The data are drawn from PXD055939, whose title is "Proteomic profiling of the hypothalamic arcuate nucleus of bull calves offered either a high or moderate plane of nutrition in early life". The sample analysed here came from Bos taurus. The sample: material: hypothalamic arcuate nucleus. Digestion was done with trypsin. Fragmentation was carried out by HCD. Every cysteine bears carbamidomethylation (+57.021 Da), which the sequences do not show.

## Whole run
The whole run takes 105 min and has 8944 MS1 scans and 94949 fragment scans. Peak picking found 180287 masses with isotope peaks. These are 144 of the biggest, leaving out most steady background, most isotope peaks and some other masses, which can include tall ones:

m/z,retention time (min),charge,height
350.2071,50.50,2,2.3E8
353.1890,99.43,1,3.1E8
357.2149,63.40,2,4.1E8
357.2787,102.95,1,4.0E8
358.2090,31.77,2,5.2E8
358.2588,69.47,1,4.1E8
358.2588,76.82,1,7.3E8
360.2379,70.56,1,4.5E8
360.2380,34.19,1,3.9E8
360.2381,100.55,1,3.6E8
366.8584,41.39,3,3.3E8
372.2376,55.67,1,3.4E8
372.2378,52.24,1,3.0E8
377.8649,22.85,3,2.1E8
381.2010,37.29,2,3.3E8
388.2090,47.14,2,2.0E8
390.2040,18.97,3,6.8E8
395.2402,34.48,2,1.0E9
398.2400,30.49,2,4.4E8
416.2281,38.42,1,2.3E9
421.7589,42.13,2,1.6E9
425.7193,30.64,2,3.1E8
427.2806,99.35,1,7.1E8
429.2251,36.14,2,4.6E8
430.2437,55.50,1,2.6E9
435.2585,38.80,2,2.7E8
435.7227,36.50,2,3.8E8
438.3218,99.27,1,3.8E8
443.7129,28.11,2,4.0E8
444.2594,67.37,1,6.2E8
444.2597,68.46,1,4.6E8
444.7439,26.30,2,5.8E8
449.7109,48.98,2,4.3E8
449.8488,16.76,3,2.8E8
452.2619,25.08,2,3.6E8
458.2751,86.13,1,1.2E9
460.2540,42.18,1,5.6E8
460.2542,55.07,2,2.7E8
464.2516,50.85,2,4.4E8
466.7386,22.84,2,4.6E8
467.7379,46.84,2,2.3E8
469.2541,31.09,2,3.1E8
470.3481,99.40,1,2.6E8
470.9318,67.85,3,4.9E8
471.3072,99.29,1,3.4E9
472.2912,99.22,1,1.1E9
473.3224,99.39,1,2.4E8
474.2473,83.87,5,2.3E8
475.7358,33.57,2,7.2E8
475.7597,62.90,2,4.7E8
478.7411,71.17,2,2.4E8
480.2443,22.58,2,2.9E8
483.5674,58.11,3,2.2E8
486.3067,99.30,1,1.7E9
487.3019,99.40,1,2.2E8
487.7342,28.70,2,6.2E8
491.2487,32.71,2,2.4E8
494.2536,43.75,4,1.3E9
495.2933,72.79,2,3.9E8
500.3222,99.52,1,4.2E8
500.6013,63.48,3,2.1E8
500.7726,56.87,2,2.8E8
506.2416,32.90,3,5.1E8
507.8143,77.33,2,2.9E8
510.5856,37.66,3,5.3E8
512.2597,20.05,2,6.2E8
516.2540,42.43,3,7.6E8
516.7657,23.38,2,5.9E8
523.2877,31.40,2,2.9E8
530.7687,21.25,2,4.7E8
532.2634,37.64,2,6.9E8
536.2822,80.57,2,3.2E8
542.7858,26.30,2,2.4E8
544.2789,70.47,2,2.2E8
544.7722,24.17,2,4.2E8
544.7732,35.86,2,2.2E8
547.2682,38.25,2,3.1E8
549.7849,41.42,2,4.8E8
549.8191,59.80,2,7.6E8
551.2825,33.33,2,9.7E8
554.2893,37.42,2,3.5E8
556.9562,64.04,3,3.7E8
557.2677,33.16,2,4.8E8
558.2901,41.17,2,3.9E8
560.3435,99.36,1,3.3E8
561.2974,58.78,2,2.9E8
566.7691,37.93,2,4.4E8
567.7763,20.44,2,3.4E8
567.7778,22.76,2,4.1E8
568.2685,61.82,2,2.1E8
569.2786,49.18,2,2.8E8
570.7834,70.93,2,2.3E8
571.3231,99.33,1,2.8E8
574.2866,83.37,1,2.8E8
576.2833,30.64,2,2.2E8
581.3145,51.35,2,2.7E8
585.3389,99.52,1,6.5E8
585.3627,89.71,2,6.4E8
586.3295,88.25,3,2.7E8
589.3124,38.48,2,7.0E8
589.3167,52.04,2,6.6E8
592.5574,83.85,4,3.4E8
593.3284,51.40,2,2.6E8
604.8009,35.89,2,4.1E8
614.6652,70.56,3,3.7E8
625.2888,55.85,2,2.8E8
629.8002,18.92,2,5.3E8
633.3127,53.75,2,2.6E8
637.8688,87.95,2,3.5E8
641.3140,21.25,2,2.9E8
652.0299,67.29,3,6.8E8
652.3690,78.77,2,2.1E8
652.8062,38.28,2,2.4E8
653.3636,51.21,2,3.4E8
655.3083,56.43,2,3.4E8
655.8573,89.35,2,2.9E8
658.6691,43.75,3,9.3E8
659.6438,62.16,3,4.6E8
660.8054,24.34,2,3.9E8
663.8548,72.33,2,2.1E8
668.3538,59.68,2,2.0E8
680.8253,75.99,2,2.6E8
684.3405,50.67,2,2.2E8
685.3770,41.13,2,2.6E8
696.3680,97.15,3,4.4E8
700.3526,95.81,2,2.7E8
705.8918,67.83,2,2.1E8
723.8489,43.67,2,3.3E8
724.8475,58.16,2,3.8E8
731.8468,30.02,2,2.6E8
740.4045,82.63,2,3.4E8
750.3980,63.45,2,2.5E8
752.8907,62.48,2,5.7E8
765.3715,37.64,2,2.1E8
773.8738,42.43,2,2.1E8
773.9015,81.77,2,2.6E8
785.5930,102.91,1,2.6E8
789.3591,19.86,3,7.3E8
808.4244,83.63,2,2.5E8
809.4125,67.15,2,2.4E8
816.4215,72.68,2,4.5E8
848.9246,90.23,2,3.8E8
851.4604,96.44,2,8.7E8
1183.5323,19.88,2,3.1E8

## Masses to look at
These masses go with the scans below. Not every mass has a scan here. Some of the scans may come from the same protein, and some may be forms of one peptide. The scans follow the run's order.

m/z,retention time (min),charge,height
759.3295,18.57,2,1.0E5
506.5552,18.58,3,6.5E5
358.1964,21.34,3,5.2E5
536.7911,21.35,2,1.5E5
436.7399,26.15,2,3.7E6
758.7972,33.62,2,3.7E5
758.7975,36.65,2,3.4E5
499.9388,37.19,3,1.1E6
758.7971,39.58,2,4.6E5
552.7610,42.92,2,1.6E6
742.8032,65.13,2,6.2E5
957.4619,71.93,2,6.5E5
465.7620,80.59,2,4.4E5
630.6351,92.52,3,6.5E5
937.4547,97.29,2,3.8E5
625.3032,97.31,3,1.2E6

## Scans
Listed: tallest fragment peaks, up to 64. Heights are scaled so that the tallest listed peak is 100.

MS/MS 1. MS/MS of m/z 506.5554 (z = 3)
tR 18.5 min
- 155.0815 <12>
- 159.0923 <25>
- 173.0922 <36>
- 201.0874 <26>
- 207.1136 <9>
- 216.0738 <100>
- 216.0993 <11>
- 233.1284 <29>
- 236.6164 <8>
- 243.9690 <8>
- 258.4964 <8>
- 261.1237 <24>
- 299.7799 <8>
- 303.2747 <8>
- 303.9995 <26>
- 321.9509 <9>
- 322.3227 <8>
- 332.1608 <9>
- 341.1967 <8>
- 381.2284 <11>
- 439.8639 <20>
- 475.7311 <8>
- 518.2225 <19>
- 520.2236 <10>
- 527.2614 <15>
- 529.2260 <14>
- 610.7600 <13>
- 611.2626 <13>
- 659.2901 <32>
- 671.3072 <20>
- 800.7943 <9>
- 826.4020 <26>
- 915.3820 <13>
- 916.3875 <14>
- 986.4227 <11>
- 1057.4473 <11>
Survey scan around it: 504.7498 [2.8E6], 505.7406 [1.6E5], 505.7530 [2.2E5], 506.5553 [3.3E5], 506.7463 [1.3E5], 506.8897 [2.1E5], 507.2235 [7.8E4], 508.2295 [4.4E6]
Ranking: {"AEPYAADEGSGEGHK": "high"}
Explained peaks: 173.0922 a2 | 201.0874 b2 | 332.1608 int(PYA) | 341.1967 y3 | 439.8639 y13^3+ | 518.2225 int(PYAAD) | 520.2236 y11-H2O^2+ | 527.2614 y5 | 529.2260 y11^2+ | 610.7600 y12^2+ | 611.2626 y12^2+ isotope | 659.2901 y13^2+ | 671.3072 y7 | 915.3820 y9 | 916.3875 y9 isotope | 986.4227 y10 | 1057.4473 y11

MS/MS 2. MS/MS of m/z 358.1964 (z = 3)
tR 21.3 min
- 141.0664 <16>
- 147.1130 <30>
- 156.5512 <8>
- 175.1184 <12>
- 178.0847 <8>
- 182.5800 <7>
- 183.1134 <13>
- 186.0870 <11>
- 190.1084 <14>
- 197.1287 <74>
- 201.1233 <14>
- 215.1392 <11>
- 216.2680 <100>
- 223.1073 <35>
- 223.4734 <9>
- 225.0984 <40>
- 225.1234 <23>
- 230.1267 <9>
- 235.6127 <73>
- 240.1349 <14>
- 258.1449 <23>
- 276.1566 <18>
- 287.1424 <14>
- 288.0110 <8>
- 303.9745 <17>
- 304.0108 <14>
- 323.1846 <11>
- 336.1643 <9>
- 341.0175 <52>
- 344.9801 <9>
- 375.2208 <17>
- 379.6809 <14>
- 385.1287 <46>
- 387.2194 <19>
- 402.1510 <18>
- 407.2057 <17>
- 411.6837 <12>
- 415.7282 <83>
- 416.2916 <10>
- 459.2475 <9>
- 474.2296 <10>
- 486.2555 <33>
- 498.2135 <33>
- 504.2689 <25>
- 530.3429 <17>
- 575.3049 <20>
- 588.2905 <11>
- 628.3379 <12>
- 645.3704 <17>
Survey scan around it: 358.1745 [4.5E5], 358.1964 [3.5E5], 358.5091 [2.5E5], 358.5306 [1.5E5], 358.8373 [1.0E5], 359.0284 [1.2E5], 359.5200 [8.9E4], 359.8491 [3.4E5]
Ranking: {"ELGGADNIRK": "high"}
Explained peaks: 147.1130 y1 | 186.0870 int(GGA) | 215.1392 a2 | 225.1234 b2-H2O | 323.1846 y5^2+ | 387.2194 y7^2+ | 415.7282 y8^2+ | 416.2916 y3 | 530.3429 y4 | 628.3379 y5-NH3 | 645.3704 y5
Another precursor seems to contribute: SHCIAEVEK (3+), giving 225.0984 b2 | 276.1566 y2 | 385.1287 b3 | 498.2135 b4 | 504.2689 y4 | 575.3049 y5

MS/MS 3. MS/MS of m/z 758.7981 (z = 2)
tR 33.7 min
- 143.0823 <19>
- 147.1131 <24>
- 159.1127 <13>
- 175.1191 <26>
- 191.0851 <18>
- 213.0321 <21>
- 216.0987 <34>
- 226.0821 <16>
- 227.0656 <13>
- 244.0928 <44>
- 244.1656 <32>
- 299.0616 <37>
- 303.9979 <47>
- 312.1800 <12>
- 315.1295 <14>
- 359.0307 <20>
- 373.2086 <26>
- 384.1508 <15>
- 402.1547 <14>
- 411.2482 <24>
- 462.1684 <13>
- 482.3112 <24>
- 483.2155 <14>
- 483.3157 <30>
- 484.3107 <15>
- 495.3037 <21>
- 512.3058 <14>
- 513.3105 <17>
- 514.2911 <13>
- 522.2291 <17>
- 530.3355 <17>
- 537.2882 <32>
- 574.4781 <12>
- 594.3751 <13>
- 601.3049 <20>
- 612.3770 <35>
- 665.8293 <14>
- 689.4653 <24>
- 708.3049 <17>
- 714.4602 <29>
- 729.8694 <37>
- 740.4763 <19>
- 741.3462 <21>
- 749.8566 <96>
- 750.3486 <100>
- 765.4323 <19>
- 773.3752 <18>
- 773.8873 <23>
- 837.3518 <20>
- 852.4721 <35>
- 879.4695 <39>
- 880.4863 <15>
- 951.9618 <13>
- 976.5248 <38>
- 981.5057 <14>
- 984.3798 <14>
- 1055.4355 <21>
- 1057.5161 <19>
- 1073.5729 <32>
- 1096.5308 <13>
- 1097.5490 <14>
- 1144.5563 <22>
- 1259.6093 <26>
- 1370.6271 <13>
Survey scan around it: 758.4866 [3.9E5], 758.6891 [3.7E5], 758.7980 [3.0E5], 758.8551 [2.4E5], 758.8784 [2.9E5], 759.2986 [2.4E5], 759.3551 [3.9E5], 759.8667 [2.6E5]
Ranking: {"SMNEAM(+15.99)EWM(+15.99)NNK": "fairly high"}
Explained peaks: 147.1131 y1 | 191.0851 a2 | 462.1684 b4 | 522.2291 y4 | 708.3049 y5 | 837.3518 y6 | 984.3798 y7 | 1055.4355 y8

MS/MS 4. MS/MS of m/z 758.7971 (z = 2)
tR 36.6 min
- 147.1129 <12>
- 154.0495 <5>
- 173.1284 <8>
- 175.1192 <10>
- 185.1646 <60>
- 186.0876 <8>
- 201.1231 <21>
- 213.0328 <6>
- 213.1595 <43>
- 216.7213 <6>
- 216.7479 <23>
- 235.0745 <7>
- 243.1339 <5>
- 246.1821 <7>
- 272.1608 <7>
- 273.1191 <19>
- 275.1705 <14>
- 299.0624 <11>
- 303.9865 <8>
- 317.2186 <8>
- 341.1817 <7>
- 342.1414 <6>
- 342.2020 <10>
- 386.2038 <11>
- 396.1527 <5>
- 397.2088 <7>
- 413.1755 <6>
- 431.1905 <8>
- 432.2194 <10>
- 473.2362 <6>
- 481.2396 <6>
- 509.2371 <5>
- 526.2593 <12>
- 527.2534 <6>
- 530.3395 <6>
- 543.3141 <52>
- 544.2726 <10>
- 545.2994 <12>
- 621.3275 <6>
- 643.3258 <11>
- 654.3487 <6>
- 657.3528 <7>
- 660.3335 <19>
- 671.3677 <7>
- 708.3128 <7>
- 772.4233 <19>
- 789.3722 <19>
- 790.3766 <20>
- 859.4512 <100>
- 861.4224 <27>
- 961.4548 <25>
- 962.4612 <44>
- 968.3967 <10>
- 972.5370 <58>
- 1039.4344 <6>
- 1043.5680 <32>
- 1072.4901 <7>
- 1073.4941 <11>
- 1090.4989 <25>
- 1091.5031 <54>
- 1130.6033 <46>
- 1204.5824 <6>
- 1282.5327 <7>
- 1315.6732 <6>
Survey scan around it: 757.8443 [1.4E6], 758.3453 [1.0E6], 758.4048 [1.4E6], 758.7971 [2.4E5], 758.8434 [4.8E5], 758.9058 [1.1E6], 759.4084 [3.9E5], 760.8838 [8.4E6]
Ranking: {"SM(+15.99)NEAMEWM(+15.99)NNK": "fairly high"}
Explained peaks: 147.1129 y1 | 235.0745 b2 | 708.3128 y5 | 968.3967 y7 | 1039.4344 y8
Another precursor seems to contribute: LSGQSAISTQPEAVK (2+), giving 201.1231 b2 | 246.1821 y2 | 317.2186 y3 | 386.2038 b4 | 473.2362 b5 | 543.3141 y5 | 544.2726 b6 | 657.3528 b7 | 671.3677 y6 | 772.4233 y7 | 859.4512 y8 | 972.5370 y9 | 1043.5680 y10 | 1130.6033 y11

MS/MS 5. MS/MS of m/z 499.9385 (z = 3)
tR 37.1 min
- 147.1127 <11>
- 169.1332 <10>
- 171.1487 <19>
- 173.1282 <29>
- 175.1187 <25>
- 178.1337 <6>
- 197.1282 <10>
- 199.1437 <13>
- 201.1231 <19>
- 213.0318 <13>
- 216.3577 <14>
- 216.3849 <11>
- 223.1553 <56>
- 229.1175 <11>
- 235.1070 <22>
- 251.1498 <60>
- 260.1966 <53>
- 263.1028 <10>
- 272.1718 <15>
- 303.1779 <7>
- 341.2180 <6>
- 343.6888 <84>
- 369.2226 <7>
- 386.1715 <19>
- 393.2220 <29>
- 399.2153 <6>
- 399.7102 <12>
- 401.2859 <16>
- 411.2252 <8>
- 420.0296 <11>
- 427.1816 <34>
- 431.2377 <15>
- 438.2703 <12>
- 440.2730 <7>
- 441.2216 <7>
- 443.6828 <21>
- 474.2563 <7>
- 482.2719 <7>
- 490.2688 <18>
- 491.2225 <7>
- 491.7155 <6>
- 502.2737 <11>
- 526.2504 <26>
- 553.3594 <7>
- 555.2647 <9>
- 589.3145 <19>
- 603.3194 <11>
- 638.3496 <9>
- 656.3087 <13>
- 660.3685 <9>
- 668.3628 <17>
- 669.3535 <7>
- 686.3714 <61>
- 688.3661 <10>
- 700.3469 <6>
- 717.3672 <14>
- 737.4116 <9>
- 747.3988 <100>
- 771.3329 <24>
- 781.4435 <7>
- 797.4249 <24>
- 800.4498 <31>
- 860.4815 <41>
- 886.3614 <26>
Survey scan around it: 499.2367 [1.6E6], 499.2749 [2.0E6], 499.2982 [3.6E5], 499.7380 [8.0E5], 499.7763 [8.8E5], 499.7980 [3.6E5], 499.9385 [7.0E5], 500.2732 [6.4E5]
Ranking: {"KEPIEALNTAQGAR": "fairly high"}
Explained peaks: 175.1187 y1 | 303.1779 y3 | 431.2377 y4 | 502.2737 y5 | 589.3145 b11-H2O^2+ | 603.3194 y6 | 668.3628 b6 | 700.3469 y7-NH3 | 717.3672 y7 | 781.4435 b7

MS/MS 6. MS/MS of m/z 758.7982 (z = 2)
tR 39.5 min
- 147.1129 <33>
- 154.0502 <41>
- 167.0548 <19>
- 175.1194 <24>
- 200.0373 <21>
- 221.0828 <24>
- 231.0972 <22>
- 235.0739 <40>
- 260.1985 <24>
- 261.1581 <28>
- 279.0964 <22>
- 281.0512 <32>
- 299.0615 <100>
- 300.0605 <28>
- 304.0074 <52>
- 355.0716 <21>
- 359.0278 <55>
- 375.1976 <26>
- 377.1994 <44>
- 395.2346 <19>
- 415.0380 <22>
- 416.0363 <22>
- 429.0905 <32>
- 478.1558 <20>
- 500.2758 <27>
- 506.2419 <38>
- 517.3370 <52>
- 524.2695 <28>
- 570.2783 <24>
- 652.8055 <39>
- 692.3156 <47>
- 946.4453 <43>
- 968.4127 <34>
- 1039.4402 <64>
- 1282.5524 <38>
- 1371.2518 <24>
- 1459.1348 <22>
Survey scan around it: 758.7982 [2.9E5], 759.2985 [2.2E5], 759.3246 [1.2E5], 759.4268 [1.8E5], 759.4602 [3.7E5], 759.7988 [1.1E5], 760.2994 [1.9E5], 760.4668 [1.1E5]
Same precursor as scan 4, but 3 min later. A modification may sit on another residue here, which would move the fragments between the two sites. The peaks in common include scan 4's b2, y1, y7 and y8.
Ranking: {"SM(+15.99)NEAM(+15.99)EWMNNK": "high"}
Explained peaks: 147.1129 y1 | 235.0739 b2 | 261.1581 y2 | 375.1976 y3 | 478.1558 b4 | 506.2419 y4 | 692.3156 y5 | 968.4127 y7 | 1039.4402 y8

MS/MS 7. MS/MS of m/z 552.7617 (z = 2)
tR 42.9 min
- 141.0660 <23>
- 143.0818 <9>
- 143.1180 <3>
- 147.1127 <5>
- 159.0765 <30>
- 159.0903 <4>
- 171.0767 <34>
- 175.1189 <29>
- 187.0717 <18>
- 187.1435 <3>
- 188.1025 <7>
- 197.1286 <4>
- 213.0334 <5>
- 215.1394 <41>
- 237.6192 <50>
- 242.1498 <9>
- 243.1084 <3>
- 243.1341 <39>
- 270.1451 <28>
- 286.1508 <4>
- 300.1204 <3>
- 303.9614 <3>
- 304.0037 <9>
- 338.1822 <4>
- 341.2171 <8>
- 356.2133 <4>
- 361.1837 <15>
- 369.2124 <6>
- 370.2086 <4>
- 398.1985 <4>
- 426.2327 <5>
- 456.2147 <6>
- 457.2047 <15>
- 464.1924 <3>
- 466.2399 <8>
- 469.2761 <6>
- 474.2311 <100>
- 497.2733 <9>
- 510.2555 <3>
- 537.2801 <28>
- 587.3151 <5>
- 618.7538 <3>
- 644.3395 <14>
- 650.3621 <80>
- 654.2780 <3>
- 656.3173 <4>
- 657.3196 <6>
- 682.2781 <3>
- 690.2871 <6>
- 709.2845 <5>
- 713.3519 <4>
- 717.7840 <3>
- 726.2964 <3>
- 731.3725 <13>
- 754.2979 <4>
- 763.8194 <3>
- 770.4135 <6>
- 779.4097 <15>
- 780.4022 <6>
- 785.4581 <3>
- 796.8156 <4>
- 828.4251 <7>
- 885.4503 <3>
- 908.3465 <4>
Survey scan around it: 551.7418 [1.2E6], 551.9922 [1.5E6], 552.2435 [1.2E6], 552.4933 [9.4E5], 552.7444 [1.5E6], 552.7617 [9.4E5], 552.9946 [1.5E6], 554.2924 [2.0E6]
Ranking: unassigned

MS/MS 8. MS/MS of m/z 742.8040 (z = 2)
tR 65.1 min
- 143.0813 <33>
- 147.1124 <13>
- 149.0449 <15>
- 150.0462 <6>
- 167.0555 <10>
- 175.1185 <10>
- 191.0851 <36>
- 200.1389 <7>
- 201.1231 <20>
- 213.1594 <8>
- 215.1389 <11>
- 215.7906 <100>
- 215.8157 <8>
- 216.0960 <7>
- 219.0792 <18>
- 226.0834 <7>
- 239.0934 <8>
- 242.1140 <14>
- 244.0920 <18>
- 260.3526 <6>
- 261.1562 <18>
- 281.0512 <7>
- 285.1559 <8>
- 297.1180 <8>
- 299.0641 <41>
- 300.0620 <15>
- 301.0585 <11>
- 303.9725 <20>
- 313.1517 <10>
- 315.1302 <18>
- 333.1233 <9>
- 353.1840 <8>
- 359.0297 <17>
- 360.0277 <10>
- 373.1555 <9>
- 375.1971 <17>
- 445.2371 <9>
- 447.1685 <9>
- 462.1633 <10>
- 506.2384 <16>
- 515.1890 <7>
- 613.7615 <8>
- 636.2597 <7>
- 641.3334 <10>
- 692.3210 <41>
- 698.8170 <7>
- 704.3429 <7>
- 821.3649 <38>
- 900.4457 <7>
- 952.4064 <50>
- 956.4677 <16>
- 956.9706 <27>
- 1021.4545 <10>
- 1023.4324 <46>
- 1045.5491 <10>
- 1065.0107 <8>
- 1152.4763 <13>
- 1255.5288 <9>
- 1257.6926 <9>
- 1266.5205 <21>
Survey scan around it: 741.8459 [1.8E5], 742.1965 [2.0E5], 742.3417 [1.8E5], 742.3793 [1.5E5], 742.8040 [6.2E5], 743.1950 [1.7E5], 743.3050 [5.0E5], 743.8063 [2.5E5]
Against scan 3, the neutral mass is about 31.99 Da lighter. The peaks in common include that scan's b4 and y1. Moved by the same mass: scan 3's y7 to 952.4064, y8 to 1023.4324.
Ranking: {"SMNEAMEWMNNK": "high"}
Explained peaks: 147.1124 y1 | 191.0851 a2 | 219.0792 b2 | 261.1562 y2 | 297.1180 int(NEA-H2O) | 315.1302 int(NEA) | 333.1233 b3 | 375.1971 y3 | 447.1685 int(MEW) | 462.1633 b4 | 506.2384 y4 | 515.1890 b5-H2O | 692.3210 y5 | 821.3649 y6 | 952.4064 y7 | 1023.4324 y8 | 1152.4763 y9 | 1266.5205 y10

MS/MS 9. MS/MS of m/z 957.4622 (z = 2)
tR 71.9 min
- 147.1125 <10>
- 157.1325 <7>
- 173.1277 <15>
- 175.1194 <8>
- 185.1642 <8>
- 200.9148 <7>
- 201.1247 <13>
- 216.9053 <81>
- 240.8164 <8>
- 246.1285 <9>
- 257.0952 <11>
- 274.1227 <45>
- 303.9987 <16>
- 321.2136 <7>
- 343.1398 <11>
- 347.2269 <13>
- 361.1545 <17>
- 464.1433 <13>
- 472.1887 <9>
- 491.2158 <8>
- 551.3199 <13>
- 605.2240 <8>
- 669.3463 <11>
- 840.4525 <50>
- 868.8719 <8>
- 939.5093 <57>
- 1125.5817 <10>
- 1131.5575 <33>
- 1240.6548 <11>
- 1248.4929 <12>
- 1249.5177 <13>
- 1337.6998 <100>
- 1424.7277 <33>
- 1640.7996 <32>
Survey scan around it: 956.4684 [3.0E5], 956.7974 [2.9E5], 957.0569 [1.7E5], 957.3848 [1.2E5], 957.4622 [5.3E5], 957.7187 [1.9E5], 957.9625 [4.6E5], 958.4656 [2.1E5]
Ranking: {"LCSESPDSVVSTTGFSIK": "high"}
Explained peaks: 147.1125 y1 | 173.1277 int(SI-CO) | 201.1247 int(SI) | 246.1285 a2 | 274.1227 b2 | 343.1398 b3-H2O | 347.2269 y3 | 361.1545 b3 | 464.1433 int(CSES) | 472.1887 b4-H2O | 551.3199 y5 | 669.3463 y13^2+ | 840.4525 y8 | 939.5093 y9 | 1240.6548 y12 | 1337.6998 y13 | 1424.7277 y14 | 1640.7996 y16

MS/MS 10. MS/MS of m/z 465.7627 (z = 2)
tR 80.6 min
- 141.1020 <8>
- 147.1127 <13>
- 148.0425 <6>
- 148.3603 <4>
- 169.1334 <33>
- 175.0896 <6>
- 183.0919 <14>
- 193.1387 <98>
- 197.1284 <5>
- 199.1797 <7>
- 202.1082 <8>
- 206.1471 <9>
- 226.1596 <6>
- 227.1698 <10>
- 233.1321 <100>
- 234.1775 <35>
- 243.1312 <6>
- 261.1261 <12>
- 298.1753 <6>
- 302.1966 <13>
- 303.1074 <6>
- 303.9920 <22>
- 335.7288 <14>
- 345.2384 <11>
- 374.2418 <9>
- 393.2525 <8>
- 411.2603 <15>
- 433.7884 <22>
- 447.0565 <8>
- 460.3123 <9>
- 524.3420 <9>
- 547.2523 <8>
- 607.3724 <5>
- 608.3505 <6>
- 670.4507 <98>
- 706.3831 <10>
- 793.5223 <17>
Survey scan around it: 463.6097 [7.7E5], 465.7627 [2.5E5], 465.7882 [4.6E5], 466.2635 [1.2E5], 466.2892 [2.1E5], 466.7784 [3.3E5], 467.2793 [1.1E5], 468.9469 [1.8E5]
Ranking: no reliable match

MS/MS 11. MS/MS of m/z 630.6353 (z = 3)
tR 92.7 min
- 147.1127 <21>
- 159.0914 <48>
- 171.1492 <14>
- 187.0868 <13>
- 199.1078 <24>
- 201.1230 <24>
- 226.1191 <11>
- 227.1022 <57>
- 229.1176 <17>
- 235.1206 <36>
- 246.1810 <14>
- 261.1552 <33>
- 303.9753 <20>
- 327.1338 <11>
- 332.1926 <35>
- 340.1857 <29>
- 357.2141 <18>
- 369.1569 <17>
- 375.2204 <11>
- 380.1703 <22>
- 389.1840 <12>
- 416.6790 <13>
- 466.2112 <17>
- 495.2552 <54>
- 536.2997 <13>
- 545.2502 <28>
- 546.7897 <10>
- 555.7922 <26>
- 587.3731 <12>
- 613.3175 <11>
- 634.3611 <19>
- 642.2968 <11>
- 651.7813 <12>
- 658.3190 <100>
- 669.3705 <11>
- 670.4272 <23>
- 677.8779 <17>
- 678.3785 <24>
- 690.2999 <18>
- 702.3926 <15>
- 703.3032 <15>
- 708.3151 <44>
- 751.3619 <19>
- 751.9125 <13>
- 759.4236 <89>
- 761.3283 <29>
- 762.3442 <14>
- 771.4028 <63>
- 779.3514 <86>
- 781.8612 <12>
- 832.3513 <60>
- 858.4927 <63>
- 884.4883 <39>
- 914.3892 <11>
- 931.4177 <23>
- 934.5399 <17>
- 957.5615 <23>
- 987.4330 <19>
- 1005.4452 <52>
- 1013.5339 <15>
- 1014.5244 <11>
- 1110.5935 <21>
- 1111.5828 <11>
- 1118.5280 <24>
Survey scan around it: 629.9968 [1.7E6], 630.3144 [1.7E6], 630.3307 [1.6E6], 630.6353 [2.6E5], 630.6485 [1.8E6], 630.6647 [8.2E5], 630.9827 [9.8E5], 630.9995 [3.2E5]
Ranking: {"EVVFLDFNHFYGM(+15.99)QK": "fairly high"}
Explained peaks: 147.1127 y1 | 201.1230 a2 | 229.1176 b2 | 642.2968 y5 | 651.7813 y10^2+ | 708.3151 y11^2+ | 781.8612 y12^2+
Another precursor seems to contribute: HPYFYAPELLYYANK (3+), giving 235.1206 b2 | 261.1552 y2 | 332.1926 y3 | 495.2552 y4 | 545.2502 b4 | 658.3190 y5 | 771.4028 y6 | 779.3514 b6 | 884.4883 y7 | 1005.4452 b8 | 1013.5339 y8 | 1118.5280 b9

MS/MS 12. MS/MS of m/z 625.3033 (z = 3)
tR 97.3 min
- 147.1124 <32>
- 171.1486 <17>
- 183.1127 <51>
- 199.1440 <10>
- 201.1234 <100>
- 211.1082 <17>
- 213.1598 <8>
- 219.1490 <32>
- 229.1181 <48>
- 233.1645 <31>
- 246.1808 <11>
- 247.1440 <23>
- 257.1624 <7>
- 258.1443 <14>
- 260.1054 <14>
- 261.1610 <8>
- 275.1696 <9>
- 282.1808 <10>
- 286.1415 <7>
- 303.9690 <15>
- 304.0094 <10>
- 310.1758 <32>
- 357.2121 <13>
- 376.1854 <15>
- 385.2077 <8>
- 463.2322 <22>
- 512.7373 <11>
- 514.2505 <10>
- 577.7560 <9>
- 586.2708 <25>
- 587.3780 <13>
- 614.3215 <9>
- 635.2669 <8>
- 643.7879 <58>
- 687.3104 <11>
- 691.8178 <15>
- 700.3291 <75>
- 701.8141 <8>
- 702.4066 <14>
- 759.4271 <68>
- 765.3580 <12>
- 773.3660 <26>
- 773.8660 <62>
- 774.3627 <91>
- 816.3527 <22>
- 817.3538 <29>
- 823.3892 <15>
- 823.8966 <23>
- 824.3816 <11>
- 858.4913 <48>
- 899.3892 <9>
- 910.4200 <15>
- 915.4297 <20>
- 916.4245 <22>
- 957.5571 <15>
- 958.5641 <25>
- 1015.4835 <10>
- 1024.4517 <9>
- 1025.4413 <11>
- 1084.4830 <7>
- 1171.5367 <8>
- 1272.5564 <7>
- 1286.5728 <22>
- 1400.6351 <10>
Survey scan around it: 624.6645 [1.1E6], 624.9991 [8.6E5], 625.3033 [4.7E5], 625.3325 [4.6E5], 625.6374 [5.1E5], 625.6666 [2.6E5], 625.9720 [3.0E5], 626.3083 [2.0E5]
Compared with scan 11, this peptide measures about 16.00 Da lighter. Shared peaks include that scan's b2 and y1. Shifted by that mass, divided by the ion's charge: that scan's y10^2+ to 643.7879, y11^2+ to 700.3291, y12^2+ to 773.8660.
Ranking: {"EVVFLDFNHFYGMQK": "high"}
Explained peaks: 147.1124 y1 | 171.1486 int(VV-CO) | 199.1440 int(VV) | 201.1234 a2 | 211.1082 b2-H2O | 219.1490 int(VF-CO) | 229.1181 b2 | 233.1645 int(FL-CO) | 247.1440 int(VF) | 257.1624 y2-H2O | 258.1443 y2-NH3 | 261.1610 int(FL) | 275.1696 y2 | 310.1758 b3-H2O | 376.1854 int(FLD) | 463.2322 y4 | 512.7373 y8^2+ | 577.7560 y9-NH3^2+ | 586.2708 y9^2+ | 635.2669 y10-NH3^2+ | 643.7879 y10^2+ | 691.8178 y11-NH3^2+ | 700.3291 y11^2+ | 765.3580 y12-NH3^2+ | 773.3660 y6 | 773.8660 y12^2+ | 774.3627 y12^2+ isotope | 823.3892 y13^2+ | 823.8966 y13^2+ isotope | 910.4200 y7 | 1024.4517 y8 | 1171.5367 y9 | 1286.5728 y10
Another precursor seems to contribute: MQINAEEVVVGDLVEVK (3+), giving 246.1808 y2 | 260.1054 b2 | 587.3780 y5 | 687.3104 b6 | 702.4066 y6 | 759.4271 y7 | 816.3527 b7 | 858.4913 y8 | 915.4297 b8 | 957.5571 y9

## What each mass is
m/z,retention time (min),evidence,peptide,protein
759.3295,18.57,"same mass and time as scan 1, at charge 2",AEPYAADEGSGEGHK,USP47
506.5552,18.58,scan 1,AEPYAADEGSGEGHK,USP47
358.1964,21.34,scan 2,ELGGADNIRK,ARL15
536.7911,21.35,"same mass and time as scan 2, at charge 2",ELGGADNIRK,ARL15
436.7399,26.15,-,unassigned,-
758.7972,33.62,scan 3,SMNEAM(+15.99)EWM(+15.99)NNK,HSPA4
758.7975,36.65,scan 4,SM(+15.99)NEAMEWM(+15.99)NNK,HSPA4
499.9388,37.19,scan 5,KEPIEALNTAQGAR,TMEM65
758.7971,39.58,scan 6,SM(+15.99)NEAM(+15.99)EWMNNK,HSPA4
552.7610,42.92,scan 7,unassigned,-
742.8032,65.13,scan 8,SMNEAMEWMNNK,HSPA4
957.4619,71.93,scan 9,LCSESPDSVVSTTGFSIK,ARL15
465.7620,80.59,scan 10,unassigned,-
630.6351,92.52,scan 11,EVVFLDFNHFYGM(+15.99)QK,a variant or close relative of PLCXD3
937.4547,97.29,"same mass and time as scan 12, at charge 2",EVVFLDFNHFYGMQK,a variant or close relative of PLCXD3
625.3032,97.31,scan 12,EVVFLDFNHFYGMQK,a variant or close relative of PLCXD3

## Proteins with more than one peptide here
- Scans 2 and 9: 2 peptides of ADP-ribosylation factor-like protein 15 (ARL15, Q5EA19). These scans cover residues 52-69 and 82-91 of its 202 residues.